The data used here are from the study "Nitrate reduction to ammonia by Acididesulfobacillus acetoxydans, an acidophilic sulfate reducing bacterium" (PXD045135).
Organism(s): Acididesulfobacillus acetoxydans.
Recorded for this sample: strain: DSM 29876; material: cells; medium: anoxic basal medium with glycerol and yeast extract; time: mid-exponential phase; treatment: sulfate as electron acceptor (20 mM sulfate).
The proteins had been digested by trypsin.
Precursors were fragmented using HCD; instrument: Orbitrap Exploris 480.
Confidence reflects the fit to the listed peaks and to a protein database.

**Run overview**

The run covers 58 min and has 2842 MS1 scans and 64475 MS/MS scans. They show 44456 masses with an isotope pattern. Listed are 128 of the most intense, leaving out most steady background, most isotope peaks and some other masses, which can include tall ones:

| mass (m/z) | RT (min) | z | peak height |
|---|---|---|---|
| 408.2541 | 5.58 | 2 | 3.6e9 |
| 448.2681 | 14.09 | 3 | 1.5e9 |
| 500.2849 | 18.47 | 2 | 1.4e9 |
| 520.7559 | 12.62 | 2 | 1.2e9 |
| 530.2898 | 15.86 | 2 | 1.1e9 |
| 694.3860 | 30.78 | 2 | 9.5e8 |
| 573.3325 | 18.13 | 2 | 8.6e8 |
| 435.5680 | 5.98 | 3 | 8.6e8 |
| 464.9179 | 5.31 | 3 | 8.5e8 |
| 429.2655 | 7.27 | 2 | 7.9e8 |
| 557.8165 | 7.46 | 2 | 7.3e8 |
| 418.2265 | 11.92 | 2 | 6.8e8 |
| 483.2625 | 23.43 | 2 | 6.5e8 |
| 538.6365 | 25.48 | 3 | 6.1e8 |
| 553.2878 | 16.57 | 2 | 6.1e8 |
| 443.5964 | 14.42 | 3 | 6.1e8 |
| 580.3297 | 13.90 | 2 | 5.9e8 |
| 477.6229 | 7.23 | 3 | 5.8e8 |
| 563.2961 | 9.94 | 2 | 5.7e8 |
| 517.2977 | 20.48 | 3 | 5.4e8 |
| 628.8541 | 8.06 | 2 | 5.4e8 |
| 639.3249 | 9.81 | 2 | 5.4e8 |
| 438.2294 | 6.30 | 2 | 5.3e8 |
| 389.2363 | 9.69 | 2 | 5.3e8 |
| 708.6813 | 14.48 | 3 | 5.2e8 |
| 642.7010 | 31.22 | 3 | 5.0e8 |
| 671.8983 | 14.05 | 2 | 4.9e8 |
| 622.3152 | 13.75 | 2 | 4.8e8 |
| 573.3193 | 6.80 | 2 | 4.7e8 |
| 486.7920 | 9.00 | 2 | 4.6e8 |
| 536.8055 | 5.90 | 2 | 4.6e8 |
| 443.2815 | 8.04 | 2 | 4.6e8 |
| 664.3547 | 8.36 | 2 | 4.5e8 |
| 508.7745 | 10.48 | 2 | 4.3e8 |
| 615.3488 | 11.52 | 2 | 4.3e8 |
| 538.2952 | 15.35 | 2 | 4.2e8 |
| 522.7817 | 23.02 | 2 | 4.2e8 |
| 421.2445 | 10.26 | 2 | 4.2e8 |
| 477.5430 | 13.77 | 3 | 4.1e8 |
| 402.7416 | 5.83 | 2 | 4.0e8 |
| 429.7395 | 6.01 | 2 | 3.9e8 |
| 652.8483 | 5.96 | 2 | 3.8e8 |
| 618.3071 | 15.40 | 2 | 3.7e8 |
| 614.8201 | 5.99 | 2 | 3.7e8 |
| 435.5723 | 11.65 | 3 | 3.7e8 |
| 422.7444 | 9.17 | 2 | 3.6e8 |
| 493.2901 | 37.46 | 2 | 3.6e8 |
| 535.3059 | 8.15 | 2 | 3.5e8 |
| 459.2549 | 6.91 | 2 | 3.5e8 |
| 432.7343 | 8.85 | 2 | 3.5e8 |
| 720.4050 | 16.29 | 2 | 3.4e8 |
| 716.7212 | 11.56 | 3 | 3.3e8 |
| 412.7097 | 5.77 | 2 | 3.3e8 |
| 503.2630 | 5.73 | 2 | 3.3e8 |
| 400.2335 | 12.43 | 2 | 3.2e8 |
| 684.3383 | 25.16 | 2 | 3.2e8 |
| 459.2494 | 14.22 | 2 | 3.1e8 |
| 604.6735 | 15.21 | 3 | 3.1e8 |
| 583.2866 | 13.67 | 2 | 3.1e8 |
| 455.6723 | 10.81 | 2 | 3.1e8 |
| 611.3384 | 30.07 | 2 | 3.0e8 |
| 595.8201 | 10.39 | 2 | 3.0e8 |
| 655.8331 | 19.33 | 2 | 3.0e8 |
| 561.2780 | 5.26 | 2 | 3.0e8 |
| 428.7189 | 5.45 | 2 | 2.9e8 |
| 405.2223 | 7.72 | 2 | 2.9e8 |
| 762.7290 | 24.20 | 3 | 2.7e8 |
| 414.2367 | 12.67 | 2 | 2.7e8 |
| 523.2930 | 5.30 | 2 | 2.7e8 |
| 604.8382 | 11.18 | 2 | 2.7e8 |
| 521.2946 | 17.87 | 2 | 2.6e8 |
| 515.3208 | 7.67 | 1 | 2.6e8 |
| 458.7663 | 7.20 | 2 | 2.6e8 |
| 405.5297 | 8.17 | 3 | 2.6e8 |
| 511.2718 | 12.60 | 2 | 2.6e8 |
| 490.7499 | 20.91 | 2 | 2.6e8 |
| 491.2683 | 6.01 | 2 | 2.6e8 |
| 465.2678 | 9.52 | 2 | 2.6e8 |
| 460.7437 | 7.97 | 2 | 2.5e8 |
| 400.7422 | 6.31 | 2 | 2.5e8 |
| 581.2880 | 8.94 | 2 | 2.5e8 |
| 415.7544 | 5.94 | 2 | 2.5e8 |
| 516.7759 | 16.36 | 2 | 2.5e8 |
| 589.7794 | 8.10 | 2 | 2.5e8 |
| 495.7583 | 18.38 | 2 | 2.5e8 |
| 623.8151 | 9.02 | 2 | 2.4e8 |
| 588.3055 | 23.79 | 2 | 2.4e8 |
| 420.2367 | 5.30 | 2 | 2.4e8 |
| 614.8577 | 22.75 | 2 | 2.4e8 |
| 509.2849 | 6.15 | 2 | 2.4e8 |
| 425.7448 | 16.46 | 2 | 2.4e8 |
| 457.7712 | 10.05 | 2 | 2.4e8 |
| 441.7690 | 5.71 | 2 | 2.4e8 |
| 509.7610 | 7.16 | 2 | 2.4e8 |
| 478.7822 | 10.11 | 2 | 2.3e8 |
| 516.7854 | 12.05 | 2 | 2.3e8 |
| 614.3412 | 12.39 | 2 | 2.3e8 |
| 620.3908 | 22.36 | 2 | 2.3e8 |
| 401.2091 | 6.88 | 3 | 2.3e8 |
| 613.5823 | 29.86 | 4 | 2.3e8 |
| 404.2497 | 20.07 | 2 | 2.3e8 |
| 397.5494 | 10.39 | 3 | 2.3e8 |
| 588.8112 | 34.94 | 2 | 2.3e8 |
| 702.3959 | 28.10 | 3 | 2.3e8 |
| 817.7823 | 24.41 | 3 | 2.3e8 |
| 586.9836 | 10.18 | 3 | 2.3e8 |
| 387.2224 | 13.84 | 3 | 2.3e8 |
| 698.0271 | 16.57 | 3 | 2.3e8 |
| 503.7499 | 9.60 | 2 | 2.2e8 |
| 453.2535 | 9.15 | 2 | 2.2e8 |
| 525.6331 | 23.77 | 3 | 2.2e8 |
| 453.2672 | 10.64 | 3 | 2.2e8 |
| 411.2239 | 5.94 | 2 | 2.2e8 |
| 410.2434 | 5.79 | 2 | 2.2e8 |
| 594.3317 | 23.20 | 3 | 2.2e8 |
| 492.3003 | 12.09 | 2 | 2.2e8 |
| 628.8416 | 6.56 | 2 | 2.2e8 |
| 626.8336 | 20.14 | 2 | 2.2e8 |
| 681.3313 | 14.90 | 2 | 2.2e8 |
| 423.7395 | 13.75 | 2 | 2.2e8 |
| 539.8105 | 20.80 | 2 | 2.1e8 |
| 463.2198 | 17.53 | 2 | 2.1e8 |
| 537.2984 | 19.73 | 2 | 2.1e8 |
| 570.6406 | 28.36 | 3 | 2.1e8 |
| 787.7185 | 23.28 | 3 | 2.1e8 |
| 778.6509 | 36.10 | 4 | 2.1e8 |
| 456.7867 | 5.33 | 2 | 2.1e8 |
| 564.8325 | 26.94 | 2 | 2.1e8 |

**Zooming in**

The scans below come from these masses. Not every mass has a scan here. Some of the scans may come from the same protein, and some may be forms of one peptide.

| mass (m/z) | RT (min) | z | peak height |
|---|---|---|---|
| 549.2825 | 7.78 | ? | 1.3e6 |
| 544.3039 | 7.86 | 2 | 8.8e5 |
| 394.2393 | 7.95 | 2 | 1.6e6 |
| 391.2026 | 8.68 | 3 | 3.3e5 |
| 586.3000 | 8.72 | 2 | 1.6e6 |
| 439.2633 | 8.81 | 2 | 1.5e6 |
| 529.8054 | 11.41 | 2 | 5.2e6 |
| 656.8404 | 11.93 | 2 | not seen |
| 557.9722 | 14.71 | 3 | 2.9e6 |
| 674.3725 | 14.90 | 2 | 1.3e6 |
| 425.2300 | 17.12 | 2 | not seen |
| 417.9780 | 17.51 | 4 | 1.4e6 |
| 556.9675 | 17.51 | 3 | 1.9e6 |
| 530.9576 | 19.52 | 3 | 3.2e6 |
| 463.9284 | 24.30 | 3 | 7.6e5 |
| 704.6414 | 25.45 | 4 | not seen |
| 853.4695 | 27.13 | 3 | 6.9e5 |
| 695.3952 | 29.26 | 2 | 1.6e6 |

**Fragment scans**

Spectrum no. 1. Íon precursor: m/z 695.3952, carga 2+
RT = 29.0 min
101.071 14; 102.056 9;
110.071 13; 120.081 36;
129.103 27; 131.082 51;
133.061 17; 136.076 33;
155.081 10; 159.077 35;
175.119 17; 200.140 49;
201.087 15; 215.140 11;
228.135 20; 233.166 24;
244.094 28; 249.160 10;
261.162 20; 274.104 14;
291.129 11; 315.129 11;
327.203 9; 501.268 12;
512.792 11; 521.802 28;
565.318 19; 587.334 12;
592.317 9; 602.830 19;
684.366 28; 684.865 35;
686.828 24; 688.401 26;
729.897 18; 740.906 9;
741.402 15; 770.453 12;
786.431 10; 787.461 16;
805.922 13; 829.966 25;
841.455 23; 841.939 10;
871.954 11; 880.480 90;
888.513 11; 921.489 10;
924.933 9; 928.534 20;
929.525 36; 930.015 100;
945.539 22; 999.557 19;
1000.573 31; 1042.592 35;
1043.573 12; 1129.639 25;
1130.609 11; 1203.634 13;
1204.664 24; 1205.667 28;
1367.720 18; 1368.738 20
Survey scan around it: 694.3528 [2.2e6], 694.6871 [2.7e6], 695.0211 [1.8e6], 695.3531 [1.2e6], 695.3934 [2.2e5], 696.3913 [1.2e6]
Assigned peaks: 175.119 y1 +R | 688.401 y6 | 787.461 y7 +V | 888.513 y8 +T | 945.539 y9 +G | 1042.592 y10 +P | 521.802 y10^2+ | 1129.639 y11 +S | 565.318 y11^2+ | 261.162 b2 +IF | 770.453 y7-NH3 | 512.792 y10-H2O^2+ | 684.366 b7-H2O | 233.166 a2 | 102.056 immonium E | 120.081 immonium F
ID: IFSPGTVTAEIVR, 0.99
Source protein: Methylmalonyl-CoA mutase C-terminal domain protein (DEACI_2478, A0A8S0W8F5)

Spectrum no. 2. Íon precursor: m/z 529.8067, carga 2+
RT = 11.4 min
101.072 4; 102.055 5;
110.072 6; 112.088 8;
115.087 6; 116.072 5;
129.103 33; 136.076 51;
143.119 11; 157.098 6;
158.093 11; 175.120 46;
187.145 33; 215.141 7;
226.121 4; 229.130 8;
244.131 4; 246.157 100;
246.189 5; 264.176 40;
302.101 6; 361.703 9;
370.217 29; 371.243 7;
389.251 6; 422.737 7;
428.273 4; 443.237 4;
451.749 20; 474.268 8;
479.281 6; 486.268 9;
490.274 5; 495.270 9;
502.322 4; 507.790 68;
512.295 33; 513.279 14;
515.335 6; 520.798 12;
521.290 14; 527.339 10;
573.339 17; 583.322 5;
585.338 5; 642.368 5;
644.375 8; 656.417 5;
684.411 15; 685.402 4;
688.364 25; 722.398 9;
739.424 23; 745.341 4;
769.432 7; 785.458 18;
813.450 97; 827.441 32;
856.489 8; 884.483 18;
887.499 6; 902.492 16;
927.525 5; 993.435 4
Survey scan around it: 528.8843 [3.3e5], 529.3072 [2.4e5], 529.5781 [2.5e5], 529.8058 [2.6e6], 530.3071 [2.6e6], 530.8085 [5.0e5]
Assigned peaks: 175.120 y1 +R | 246.157 y2 +A | 474.268 y4 +VE | 573.339 y5 +V | 688.364 y6 +D | 422.737 y7^2+ +R | 479.281 y8^2+ +I | 215.141 b2 +TI | 371.243 b3 +R | 486.268 b4 +D | 585.338 b5 +V | 684.411 b6 +V | 813.450 b7 +E | 884.483 b8 +A | 158.093 y1-NH3 | 229.130 y2-NH3 | 827.441 y7-NH3 | 187.145 a2 | 656.417 a6 | 785.458 a7 | 856.489 a8 | 520.798 precursor-H2O^2+ | 521.290 precursor-NH3^2+ | 102.055 immonium E | 112.088 immonium R-NH3
ID: TIRDVVEAR, 0.99
Source protein: Uncharacterized protein (DEACI_1577, A0A8S0WN10)
Apparently also in the isolation window: GVYPDVPRR [z=2] - 157.098 b2 | 428.273 y3 | 527.339 y4 | 642.368 y5 | 739.424 y6 | 902.492 y7

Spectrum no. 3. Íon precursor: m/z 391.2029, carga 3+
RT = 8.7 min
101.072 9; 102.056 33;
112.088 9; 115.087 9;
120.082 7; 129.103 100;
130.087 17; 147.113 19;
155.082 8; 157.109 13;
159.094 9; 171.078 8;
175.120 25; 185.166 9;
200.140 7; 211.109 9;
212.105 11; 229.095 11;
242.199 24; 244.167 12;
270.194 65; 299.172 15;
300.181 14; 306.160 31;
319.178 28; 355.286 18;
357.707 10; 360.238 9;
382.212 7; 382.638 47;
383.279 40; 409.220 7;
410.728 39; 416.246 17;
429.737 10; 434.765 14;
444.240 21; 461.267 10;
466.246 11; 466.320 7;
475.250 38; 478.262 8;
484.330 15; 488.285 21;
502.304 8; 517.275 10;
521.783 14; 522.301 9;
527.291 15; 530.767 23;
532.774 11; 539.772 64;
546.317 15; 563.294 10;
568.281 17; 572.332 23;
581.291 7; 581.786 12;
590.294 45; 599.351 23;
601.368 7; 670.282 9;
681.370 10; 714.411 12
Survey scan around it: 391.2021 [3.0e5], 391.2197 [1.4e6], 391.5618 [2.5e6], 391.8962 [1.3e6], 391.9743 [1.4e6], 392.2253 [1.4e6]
Assigned peaks: 147.113 y1 +K | 360.238 y3 +GR | 546.317 y4 +W | 714.411 y6 +PA | 357.707 y6^2+ | 429.737 y8^2+ +GS | 478.262 y9^2+ +P | 319.178 y9^3+ | 521.783 y10^2+ +S | 129.103 y1-H2O | 130.087 y1-NH3 | 102.056 a1 | 112.088 immonium R-NH3 | 159.094 immonium W
ID: ESPGSPAWGRK, 0.90
Source protein: Glycoside hydrolase superfamily (DEACI_1039, A0A8S0XAT9)
Apparently also in the isolation window: RTWKPNLQK [z=3] - 444.240 b3 | 502.304 y4 | 572.332 b4 | 599.351 y5

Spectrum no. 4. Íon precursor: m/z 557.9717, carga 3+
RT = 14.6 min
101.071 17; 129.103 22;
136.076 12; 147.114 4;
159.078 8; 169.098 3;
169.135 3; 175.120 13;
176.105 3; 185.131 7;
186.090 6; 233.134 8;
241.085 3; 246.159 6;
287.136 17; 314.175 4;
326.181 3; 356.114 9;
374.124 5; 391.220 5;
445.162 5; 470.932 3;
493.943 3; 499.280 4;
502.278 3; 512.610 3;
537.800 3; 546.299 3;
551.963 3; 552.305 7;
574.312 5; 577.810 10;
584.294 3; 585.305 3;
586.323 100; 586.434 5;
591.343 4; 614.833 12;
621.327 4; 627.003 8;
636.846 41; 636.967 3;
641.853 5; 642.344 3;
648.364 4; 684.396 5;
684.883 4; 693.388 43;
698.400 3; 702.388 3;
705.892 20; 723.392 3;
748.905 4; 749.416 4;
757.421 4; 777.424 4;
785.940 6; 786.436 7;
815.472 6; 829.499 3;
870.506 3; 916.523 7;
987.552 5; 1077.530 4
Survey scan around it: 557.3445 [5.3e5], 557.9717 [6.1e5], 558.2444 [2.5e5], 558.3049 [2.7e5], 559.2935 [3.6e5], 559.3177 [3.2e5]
Assigned peaks: 175.120 y1 +R | 591.343 y4 +PYR | 502.278 y8^2+ | 537.800 y9^2+ +A | 586.323 y10^2+ +P | 636.846 y11^2+ +T | 693.388 y12^2+ +L | 757.421 y13^2+ +Q | 785.940 y14^2+ +G | 159.078 b2 +TG | 287.136 b3 +Q | 574.312 y4-NH3 | 577.810 y10-NH3^2+ | 684.883 y12-NH3^2+ | 748.905 y13-NH3^2+ | 777.424 y14-NH3^2+ | 551.963 precursor-H2O^3+ | 552.305 precursor-NH3^3+ | 169.098 int. PA | 186.090 int. GQ | 101.071 immonium Q | 136.076 immonium Y | 786.436 y14^2+ isotope
ID: TGQLTPAGNQIPYRR, 0.99
Source protein: Flagellar basal-body rod protein FlgC (DEACI_0272, A0A8S0X723)

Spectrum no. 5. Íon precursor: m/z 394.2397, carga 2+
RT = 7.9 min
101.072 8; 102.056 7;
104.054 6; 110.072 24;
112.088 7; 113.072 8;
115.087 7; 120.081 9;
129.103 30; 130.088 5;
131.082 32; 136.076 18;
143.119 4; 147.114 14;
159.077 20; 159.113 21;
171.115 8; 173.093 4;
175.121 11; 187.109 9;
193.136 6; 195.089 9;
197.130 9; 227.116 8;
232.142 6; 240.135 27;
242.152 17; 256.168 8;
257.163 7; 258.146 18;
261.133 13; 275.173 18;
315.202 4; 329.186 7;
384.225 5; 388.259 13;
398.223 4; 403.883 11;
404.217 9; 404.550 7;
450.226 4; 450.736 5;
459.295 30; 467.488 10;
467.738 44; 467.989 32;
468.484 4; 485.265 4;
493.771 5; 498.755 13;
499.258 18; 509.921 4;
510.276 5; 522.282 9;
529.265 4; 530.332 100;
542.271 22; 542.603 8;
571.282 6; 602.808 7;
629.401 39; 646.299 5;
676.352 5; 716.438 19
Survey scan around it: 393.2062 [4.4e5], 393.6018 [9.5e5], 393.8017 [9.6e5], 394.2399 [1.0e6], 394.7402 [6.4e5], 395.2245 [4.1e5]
Assigned peaks: 147.114 y1 +K | 275.173 y2 +Q | 388.259 y3 +L | 459.295 y4 +A | 530.332 y5 +A | 629.401 y6 +V | 315.202 y6^2+ | 716.438 y7 +S | 159.077 b2 +AS | 258.146 b3 +V | 329.186 b4 +A | 129.103 y1-H2O | 130.088 y1-NH3 | 257.163 y2-H2O | 240.135 b3-H2O | 131.082 a2 | 143.119 int. VA-CO | 159.113 int. SV-CO | 171.115 int. VA | 187.109 int. SV | 242.152 int. LQ | 256.168 int. AAL | 384.225 int. AALQ | 101.072 immonium Q
ID: ASVAALQK, 0.99
Source protein: Uncharacterized protein (DEACI_1577, A0A8S0WN10)

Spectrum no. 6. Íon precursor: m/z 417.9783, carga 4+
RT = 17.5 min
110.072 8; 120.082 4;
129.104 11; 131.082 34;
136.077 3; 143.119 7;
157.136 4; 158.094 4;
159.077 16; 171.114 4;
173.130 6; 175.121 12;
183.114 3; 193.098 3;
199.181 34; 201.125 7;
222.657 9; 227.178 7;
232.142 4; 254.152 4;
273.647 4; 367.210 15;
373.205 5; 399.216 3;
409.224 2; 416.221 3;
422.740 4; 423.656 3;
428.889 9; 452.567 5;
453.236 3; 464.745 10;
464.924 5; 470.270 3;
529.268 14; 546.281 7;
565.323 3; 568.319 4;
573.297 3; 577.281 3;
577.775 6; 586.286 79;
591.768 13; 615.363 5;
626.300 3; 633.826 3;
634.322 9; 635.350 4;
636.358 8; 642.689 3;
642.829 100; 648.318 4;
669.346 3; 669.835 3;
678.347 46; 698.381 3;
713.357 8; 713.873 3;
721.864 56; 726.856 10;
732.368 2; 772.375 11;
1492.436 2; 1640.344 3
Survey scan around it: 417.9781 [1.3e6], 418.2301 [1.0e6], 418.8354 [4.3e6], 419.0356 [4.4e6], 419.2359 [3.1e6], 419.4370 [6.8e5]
Assigned peaks: 175.121 y1 +R | 399.216 y3 +HS | 546.281 y4 +F | 273.647 y4^2+ | 772.375 y6 +PE | 464.745 y7^2+ +R | 529.268 y8^2+ +E | 586.286 y9^2+ +N | 642.829 y10^2+ +L | 428.889 y10^3+ | 678.347 y11^2+ +A | 452.567 y11^3+ | 721.864 y12^2+ +S | 227.178 b2 +IL | 158.094 y1-NH3 | 577.281 y9-H2O^2+ | 577.775 y9-NH3^2+ | 633.826 y10-H2O^2+ | 634.322 y10-NH3^2+ | 669.346 y11-H2O^2+ | 669.835 y11-NH3^2+ | 713.357 y12-NH3^2+ | 199.181 a2 | 131.082 int. SA-CO | 159.077 int. SA | 173.130 int. LS-CO | 183.114 int. LS-H2O | 201.125 int. LS | 110.072 immonium H | 120.082 immonium F
ID: ILSALNERPEFHSR, 0.99
Source protein: tRNA pseudouridine synthase A (truA, A0A8S0VVW8)

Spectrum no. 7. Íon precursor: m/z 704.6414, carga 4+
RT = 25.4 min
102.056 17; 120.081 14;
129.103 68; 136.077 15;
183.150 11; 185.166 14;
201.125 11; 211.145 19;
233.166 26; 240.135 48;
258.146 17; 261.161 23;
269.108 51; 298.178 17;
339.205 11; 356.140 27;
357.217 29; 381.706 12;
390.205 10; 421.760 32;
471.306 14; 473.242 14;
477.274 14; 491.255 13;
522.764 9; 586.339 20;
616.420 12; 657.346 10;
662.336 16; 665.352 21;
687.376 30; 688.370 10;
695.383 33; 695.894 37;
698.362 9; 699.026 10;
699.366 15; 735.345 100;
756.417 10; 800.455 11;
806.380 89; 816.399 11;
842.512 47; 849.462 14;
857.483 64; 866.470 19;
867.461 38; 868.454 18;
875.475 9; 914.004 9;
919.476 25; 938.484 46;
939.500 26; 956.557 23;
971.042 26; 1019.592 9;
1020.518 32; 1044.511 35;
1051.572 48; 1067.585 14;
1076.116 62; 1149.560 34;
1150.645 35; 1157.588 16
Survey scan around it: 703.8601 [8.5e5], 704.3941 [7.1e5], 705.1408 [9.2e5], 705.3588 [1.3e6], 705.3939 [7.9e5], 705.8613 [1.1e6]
Assigned peaks: 616.420 y5 | 842.512 y7 +PE | 421.760 y7^2+ | 971.042 y17^2+ | 1076.116 y19^2+ +PI | 269.108 b2 +MH | 356.140 b3 +S | 665.352 b6 +PLV | 381.706 b7^2+ +P | 875.475 b8 +I | 756.417 b14^2+ | 866.470 b16^2+ +YG | 477.274 y8-H2O^2+ | 1067.585 y19-NH3^2+ | 857.483 b8-H2O | 1051.572 b10-H2O | 914.004 b17-H2O^2+ | 298.178 int. SPL | 102.056 immonium E | 136.077 immonium Y
ID: MHSPLVPIPPRASQYGIEPELVKTR, 0.90
Source protein: Uncharacterized protein (DEACI_1577, A0A8S0WN10)
Apparently also in the isolation window: LFETIAPQYDGR [z=2] - 261.161 b2 | 390.205 b3 | 491.255 b4 | 735.345 y6 | 806.380 y7 | 919.476 y8 | 1020.518 y9 | 1149.560 y10

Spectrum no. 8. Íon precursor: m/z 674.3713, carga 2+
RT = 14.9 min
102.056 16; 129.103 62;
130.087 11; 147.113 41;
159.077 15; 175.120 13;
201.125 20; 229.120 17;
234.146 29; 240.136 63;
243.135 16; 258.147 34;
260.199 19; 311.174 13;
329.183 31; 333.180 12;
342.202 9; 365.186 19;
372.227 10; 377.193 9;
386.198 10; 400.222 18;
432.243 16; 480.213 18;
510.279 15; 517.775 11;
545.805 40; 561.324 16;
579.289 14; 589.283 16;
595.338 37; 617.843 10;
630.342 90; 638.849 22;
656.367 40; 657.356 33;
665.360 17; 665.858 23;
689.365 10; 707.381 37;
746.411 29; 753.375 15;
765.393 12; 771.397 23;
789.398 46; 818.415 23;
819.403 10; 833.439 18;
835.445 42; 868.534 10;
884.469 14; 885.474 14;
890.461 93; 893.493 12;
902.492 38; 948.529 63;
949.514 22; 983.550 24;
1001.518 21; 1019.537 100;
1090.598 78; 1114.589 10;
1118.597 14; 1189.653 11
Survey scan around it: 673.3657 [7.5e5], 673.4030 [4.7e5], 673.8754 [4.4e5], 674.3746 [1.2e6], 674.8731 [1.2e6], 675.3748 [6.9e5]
Compared with scan 5, this peptide measures about 560.26 Da heavier. The peaks in common include scan 5's b2, b3, b4 and y1. Shifted by that mass: that scan's y2 to 835.445 (y7 here), y3 to 948.529 (y8 here), y4 to 1019.537 (y9 here), y5 to 1090.598 (y10 here), y6 to 1189.653 (y11 here).
Assigned peaks: 147.113 y1 +K | 234.146 y2 +S | 365.186 y3 +M | 480.213 y4 +D | 579.289 y5 +V | 707.381 y6 +K | 835.445 y7 +Q | 948.529 y8 +L | 1019.537 y9 +A | 510.279 y9^2+ | 1090.598 y10 +A | 545.805 y10^2+ | 1189.653 y11 +V | 595.338 y11^2+ | 638.849 y12^2+ +S | 159.077 b2 +AS | 258.147 b3 +V | 329.183 b4 +A | 400.222 b5 +A | 868.534 b9 | 983.550 b10 +D | 1114.589 b11 +M | 129.103 y1-H2O | 130.087 y1-NH3 | 689.365 y6-H2O | 818.415 y7-NH3 | 630.342 y12-NH3^2+ | 240.136 b3-H2O | 311.174 b4-H2O | 372.227 a5 | 665.360 precursor-H2O^2+ | 665.858 precursor-NH3^2+
ID: ASVAALQKVDMSK, 0.99
Source protein: Uncharacterized protein (DEACI_1577, A0A8S0WN10)
Apparently also in the isolation window: VTKEETTIVEGSGQTAEIK [z=3] - 201.125 b2 | 260.199 y2 | 561.324 y5 | 746.411 y7 | 789.398 b7 | 833.439 y8 | 890.461 y9 | 902.492 b8

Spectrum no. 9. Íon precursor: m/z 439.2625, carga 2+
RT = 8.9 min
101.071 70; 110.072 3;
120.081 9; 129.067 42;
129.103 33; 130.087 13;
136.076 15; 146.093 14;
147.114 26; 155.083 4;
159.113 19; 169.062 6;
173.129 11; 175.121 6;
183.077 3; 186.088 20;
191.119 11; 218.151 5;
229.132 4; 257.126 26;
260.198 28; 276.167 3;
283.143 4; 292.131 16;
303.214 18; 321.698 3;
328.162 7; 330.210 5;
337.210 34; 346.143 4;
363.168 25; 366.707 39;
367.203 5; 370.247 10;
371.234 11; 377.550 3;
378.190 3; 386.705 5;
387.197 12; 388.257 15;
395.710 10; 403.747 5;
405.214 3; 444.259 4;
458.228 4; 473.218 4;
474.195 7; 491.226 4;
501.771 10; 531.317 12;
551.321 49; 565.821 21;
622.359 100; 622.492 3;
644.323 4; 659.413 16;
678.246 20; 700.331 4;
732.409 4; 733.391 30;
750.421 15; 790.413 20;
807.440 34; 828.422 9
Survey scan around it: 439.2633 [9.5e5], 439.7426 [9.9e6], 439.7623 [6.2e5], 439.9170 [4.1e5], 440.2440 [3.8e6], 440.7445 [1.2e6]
Assigned peaks: 147.114 y1 +K | 218.151 y2 +A | 531.317 y5 +AEL | 659.413 y6 +K | 330.210 y6^2+ | 403.747 y7^2+ +F | 129.103 y1-H2O | 130.087 y1-NH3 | 321.698 y6-NH3^2+ | 191.119 a2 | 120.081 immonium F
ID: AFKAELAK, 0.90
Source protein: Uncharacterized protein (DEACI_0265, A0A8S0W695)
Apparently also in the isolation window: AGQAYQIK [z=2] - 129.067 b2 | 257.126 b3 | 260.198 y2 | 328.162 b4 | 388.257 y3 | 491.226 b5 | 551.321 y4 | 622.359 y5 | 750.421 y6 | 807.440 y7

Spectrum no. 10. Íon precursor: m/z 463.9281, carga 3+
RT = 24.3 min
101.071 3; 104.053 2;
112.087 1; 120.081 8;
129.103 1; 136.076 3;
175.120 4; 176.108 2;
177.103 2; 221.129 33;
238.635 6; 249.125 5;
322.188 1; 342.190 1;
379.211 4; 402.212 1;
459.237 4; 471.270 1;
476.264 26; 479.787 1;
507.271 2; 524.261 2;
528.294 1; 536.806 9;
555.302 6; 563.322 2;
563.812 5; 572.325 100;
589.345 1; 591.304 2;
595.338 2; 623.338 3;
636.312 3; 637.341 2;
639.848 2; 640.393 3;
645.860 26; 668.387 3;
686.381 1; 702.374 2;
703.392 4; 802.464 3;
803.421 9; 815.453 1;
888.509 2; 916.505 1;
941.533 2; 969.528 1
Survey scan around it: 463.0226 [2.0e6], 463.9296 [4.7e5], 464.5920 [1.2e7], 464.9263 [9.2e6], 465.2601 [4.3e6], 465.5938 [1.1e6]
Assigned peaks: 175.120 y1 +R | 888.509 y8 | 702.374 b7 | 803.421 b8 +T | 112.087 immonium R-NH3 | 120.081 immonium F
ID: IFSPGTVTAEIVR, 0.50
Source protein: Methylmalonyl-CoA mutase C-terminal domain protein (DEACI_2478, A0A8S0W8F5), if the peptide is right
Apparently also in the isolation window: TFANRVNIPGFR [z=3] - 249.125 b2 | 322.188 y2 | 379.211 y3 | 476.264 y4 | 589.345 y5 | 703.392 y6 | 916.505 b8

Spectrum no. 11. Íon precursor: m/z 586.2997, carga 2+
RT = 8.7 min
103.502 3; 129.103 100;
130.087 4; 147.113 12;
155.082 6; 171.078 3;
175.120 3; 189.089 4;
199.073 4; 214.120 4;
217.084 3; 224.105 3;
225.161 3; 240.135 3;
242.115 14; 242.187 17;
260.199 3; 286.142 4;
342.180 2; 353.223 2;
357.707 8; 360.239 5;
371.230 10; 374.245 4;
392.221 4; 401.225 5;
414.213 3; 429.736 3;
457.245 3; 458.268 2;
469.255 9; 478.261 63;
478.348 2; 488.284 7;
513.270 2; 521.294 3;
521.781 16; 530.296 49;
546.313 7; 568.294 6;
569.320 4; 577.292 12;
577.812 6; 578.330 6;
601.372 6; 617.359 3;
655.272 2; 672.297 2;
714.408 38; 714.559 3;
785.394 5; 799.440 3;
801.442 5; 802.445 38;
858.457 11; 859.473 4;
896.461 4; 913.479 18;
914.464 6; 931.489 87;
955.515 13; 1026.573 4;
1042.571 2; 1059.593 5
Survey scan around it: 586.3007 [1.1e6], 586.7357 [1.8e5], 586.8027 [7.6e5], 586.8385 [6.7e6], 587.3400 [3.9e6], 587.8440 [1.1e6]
Same neutral mass as scan 3, at another charge and at about the same time. Shared peaks include scan 3's y1, y3, y4, y6, y6^2+, y8^2+, y9^2+ and y10^2+.
Assigned peaks: 147.113 y1 +K | 360.239 y3 +GR | 546.313 y4 +W | 617.359 y5 +A | 714.408 y6 +P | 357.707 y6^2+ | 801.442 y7 +S | 401.225 y7^2+ | 858.457 y8 +G | 429.736 y8^2+ | 955.515 y9 +P | 478.261 y9^2+ | 521.781 y10^2+ +S | 217.084 b2 +ES | 129.103 y1-H2O | 130.087 y1-NH3 | 392.221 y7-H2O^2+ | 469.255 y9-H2O^2+ | 513.270 y10-NH3^2+ | 199.073 b2-H2O | 189.089 a2 | 286.142 a3 | 577.292 precursor-H2O^2+ | 224.105 int. SPG-H2O | 242.115 int. SPG
ID: ESPGSPAWGRK, 0.99
Source protein: Glycoside hydrolase superfamily (DEACI_1039, A0A8S0XAT9)
Apparently also in the isolation window: LKESNLNNIK [z=2] - 242.187 b2 | 260.199 y2 | 371.230 b3 | 374.245 y3 | 488.284 y4 | 601.372 y5 | 799.440 b7 | 802.445 y7 | 913.479 b8 | 931.489 y8 | 1059.593 y9

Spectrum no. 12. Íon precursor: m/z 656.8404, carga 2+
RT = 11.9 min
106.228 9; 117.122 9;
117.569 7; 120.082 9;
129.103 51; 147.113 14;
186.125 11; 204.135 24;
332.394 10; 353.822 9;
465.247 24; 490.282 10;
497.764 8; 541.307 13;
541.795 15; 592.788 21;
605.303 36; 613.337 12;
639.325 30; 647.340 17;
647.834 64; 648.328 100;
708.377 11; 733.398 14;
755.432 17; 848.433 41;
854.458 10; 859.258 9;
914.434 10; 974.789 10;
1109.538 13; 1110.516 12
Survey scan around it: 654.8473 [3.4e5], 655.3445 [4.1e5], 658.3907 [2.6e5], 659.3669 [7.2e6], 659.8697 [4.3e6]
Assigned peaks: 147.113 y1 +K | 204.135 y2 +G | 465.247 y4 +FN | 708.377 y6 +KD | 490.282 b4 | 605.303 b5 +D | 733.398 b6 +K | 848.433 b7 +D | 1109.538 b9 +FN | 129.103 y1-H2O | 186.125 y2-H2O | 647.834 precursor-H2O^2+ | 648.328 precursor-NH3^2+ | 120.082 immonium F
ID: RYGLDKDFNGK, 0.99
Source protein: Uncharacterized protein (DEACI_1577, A0A8S0WN10)

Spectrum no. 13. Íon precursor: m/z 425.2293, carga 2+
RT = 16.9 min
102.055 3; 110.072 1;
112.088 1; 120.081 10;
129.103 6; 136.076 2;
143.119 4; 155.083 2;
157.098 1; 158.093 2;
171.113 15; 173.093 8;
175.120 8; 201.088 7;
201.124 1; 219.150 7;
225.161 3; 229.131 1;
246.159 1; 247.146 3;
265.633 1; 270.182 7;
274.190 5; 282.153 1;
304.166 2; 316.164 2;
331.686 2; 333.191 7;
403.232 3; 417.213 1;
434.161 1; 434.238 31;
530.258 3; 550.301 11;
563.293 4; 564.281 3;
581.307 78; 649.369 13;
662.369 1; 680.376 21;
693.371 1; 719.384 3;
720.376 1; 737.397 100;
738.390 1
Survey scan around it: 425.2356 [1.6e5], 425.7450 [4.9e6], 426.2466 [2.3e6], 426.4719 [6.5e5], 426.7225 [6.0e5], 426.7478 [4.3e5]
Assigned peaks: 175.120 y1 +R | 274.190 y2 +V | 403.232 y3 +E | 550.301 y4 +F | 649.369 y5 +V | 201.088 b2 +AE | 158.093 y1-NH3 | 173.093 a2 | 102.055 immonium E | 112.088 immonium R-NH3 | 120.081 immonium F
ID: AEVFEVR, 0.99
Source protein: Uncharacterized protein (DEACI_2097, A0A8S0X1H3)
Apparently also in the isolation window: IGVFTSAR [z=2] - 171.113 b2 | 246.159 y2 | 270.182 b3 | 333.191 y3 | 434.238 y4 | 581.307 y5 | 680.376 y6 | 737.397 y7

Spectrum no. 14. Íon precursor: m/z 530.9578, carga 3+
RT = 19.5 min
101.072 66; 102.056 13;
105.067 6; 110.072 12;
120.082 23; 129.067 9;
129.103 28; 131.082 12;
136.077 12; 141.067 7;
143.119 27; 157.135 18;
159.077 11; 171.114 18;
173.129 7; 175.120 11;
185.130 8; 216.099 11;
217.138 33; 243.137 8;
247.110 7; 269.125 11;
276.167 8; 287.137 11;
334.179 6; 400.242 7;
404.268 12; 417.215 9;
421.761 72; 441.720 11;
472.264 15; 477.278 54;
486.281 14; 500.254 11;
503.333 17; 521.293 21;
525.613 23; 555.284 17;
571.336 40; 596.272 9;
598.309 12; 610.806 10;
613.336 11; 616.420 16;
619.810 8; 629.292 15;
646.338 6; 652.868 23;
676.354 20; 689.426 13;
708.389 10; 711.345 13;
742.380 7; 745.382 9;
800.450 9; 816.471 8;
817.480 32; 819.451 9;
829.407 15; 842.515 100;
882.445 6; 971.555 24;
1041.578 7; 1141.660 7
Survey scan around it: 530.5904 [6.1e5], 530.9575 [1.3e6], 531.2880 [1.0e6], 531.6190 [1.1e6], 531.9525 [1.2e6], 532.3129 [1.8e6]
Compared with scan 7, the neutral mass is about 1224.68 Da lighter. The peaks in common include scan 7's y5, y7 and y7^2+.
Assigned peaks: 175.120 y1 +R | 276.167 y2 +T | 404.268 y3 +K | 503.333 y4 +V | 616.420 y5 +L | 842.515 y7 +PE | 421.761 y7^2+ | 971.555 y8 +E | 486.281 y8^2+ | 1141.660 y10 +GI | 571.336 y10^2+ | 652.868 y11^2+ +Y | 159.077 b2 +AS | 287.137 b3 +Q | 477.278 y8-H2O^2+ | 708.389 y12-NH3^2+ | 141.067 b2-H2O | 269.125 b3-H2O | 131.082 a2 | 143.119 int. GI-CO | 171.114 int. GI | 216.099 int. SQ | 243.137 int. IE | 334.179 int. YGI | 101.072 immonium Q | 102.056 immonium E | 136.077 immonium Y
ID: ASQYGIEPELVKTR, 0.99
Source protein: Uncharacterized protein (DEACI_1577, A0A8S0WN10)

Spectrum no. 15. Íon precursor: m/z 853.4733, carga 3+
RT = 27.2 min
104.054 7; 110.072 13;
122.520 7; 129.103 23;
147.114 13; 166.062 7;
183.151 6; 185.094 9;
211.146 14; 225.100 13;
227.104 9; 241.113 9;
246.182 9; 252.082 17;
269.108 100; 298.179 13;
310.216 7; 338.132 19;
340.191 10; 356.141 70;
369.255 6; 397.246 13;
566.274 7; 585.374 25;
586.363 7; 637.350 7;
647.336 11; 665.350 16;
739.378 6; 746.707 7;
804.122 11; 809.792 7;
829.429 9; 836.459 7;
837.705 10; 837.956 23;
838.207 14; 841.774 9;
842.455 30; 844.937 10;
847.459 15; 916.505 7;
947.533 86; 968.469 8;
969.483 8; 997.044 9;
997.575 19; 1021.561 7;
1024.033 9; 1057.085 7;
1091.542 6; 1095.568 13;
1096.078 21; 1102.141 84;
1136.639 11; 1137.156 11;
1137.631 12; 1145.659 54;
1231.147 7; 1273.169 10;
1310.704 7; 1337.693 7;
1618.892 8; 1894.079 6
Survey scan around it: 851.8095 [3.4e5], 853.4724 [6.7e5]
Relative to scan 7, this peptide measures about 257.14 Da lighter. Recurring here: that scan's b2, b3 and b6. Shifted by that mass, divided by the ion's charge: scan 7's y7 to 585.374 (y5 here), y17^2+ to 842.455 (y15^2+ here), y19^2+ to 947.533 (y17^2+ here).
Assigned peaks: 147.114 y1 +K | 246.182 y2 +V | 585.374 y5 +PEL | 842.455 y15^2+ | 1894.079 y17 +PI | 947.533 y17^2+ | 997.044 y18^2+ +V | 1102.141 y20^2+ +PL | 1145.659 y21^2+ +S | 809.792 y22^3+ +H | 269.108 b2 +MH | 356.141 b3 +S | 227.104 b4^2+ +P | 566.274 b5 +L | 665.350 b6 +V | 837.956 b15^2+ | 129.103 y1-H2O | 1136.639 y21-H2O^2+ | 1137.156 y21-NH3^2+ | 338.132 b3-H2O | 647.336 b6-H2O | 829.429 b15-NH3^2+ | 1091.542 b20-H2O^2+ | 241.113 a2 | 637.350 a6 | 847.459 precursor-H2O^3+ | 183.151 int. PL-CO | 185.094 int. SP | 211.146 int. PL | 225.100 int. HS | 298.179 int. SPL | 310.216 int. PLV | 340.191 int. IEP | 397.246 int. SPLV | 104.054 immonium M | 110.072 immonium H
ID: MHSPLVPIPPRASQYGIEPELVK, 0.90
Source protein: Uncharacterized protein (DEACI_1577, A0A8S0WN10)

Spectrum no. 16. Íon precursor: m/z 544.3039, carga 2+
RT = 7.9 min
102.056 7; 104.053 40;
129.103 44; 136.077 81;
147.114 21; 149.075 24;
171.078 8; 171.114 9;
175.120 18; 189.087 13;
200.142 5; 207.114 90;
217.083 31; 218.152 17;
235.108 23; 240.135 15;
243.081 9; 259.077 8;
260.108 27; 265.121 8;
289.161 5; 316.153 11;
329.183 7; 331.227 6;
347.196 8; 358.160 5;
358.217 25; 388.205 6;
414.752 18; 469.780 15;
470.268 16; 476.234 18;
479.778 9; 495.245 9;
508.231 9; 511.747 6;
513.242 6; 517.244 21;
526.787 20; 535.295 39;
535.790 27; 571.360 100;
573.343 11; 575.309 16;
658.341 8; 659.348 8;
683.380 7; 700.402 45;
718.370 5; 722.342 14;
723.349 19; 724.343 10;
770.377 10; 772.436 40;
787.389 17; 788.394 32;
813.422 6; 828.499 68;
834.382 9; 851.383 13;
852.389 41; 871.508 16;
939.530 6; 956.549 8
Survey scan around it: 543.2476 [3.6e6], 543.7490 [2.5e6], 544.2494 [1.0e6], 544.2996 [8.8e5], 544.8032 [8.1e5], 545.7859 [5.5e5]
Assigned peaks: 175.120 y1 +R | 571.360 y5 | 700.402 y6 +E | 828.499 y7 +K | 414.752 y7^2+ | 956.549 y8 +Q | 260.108 b2 +MQ | 388.205 b3 +K | 517.244 b4 +E | 683.380 y6-NH3 | 939.530 y8-NH3 | 469.780 y8-H2O^2+ | 470.268 y8-NH3^2+ | 243.081 b2-NH3 | 535.295 precursor-H2O^2+ | 535.790 precursor-NH3^2+ | 102.056 immonium E | 104.053 immonium M
ID: MQKEPSVIR, 0.99
Source protein: Glycerol operon regulatory protein (DEACI_1570, A0A8S0XWB2)
Apparently also in the isolation window: AYEM[Oxidation]VEEAK [z=2] - 147.114 y1 | 218.152 y2 | 235.108 b2 | 347.196 y3 | 476.234 y4 | 575.309 y5 | 722.342 y6 | 851.383 y7

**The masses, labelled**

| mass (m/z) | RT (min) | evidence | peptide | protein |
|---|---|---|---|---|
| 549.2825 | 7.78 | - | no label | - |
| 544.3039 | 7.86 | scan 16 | MQKEPSVIR | Glycerol operon regulatory protein (A0A8S0XWB2) |
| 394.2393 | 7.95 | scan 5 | ASVAALQK | Uncharacterized protein (A0A8S0WN10) |
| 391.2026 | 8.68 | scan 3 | ESPGSPAWGRK | Glycoside hydrolase superfamily (A0A8S0XAT9) |
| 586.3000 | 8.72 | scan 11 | ESPGSPAWGRK | Glycoside hydrolase superfamily (A0A8S0XAT9) |
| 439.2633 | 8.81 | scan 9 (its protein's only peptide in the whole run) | AFKAELAK | Uncharacterized protein (A0A8S0W695) (rests on one peptide) |
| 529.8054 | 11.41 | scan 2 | TIRDVVEAR | Uncharacterized protein (A0A8S0WN10) |
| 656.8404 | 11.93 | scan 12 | RYGLDKDFNGK | Uncharacterized protein (A0A8S0WN10) |
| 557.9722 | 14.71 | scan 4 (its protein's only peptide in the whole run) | TGQLTPAGNQIPYRR | Flagellar basal-body rod protein FlgC (A0A8S0X723) (rests on one peptide) |
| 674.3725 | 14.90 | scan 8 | ASVAALQKVDMSK | Uncharacterized protein (A0A8S0WN10) |
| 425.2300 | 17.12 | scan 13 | AEVFEVR | Uncharacterized protein (A0A8S0X1H3) |
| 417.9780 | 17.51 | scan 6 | ILSALNERPEFHSR | truA |
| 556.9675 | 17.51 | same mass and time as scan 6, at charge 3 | ILSALNERPEFHSR | truA |
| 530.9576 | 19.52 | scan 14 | ASQYGIEPELVKTR | Uncharacterized protein (A0A8S0WN10) |
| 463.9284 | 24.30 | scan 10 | IFSPGTVTAEIVR (uncertain) | Methylmalonyl-CoA mutase C-terminal domain protein (A0A8S0W8F5), if the peptide is right |
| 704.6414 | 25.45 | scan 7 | MHSPLVPIPPRASQYGIEPELVKTR | Uncharacterized protein (A0A8S0WN10) |
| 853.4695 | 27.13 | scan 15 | MHSPLVPIPPRASQYGIEPELVK | Uncharacterized protein (A0A8S0WN10) |
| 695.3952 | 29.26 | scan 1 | IFSPGTVTAEIVR | Methylmalonyl-CoA mutase C-terminal domain protein (A0A8S0W8F5) |

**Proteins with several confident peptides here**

- Scans 2, 5, 7, 8, 12, 14 and 15: 7 peptides of Uncharacterized protein (DEACI_1577, A0A8S0WN10). These scans cover residues 1-25, 61-73, 103-111 and 136-146 of its 473 residues.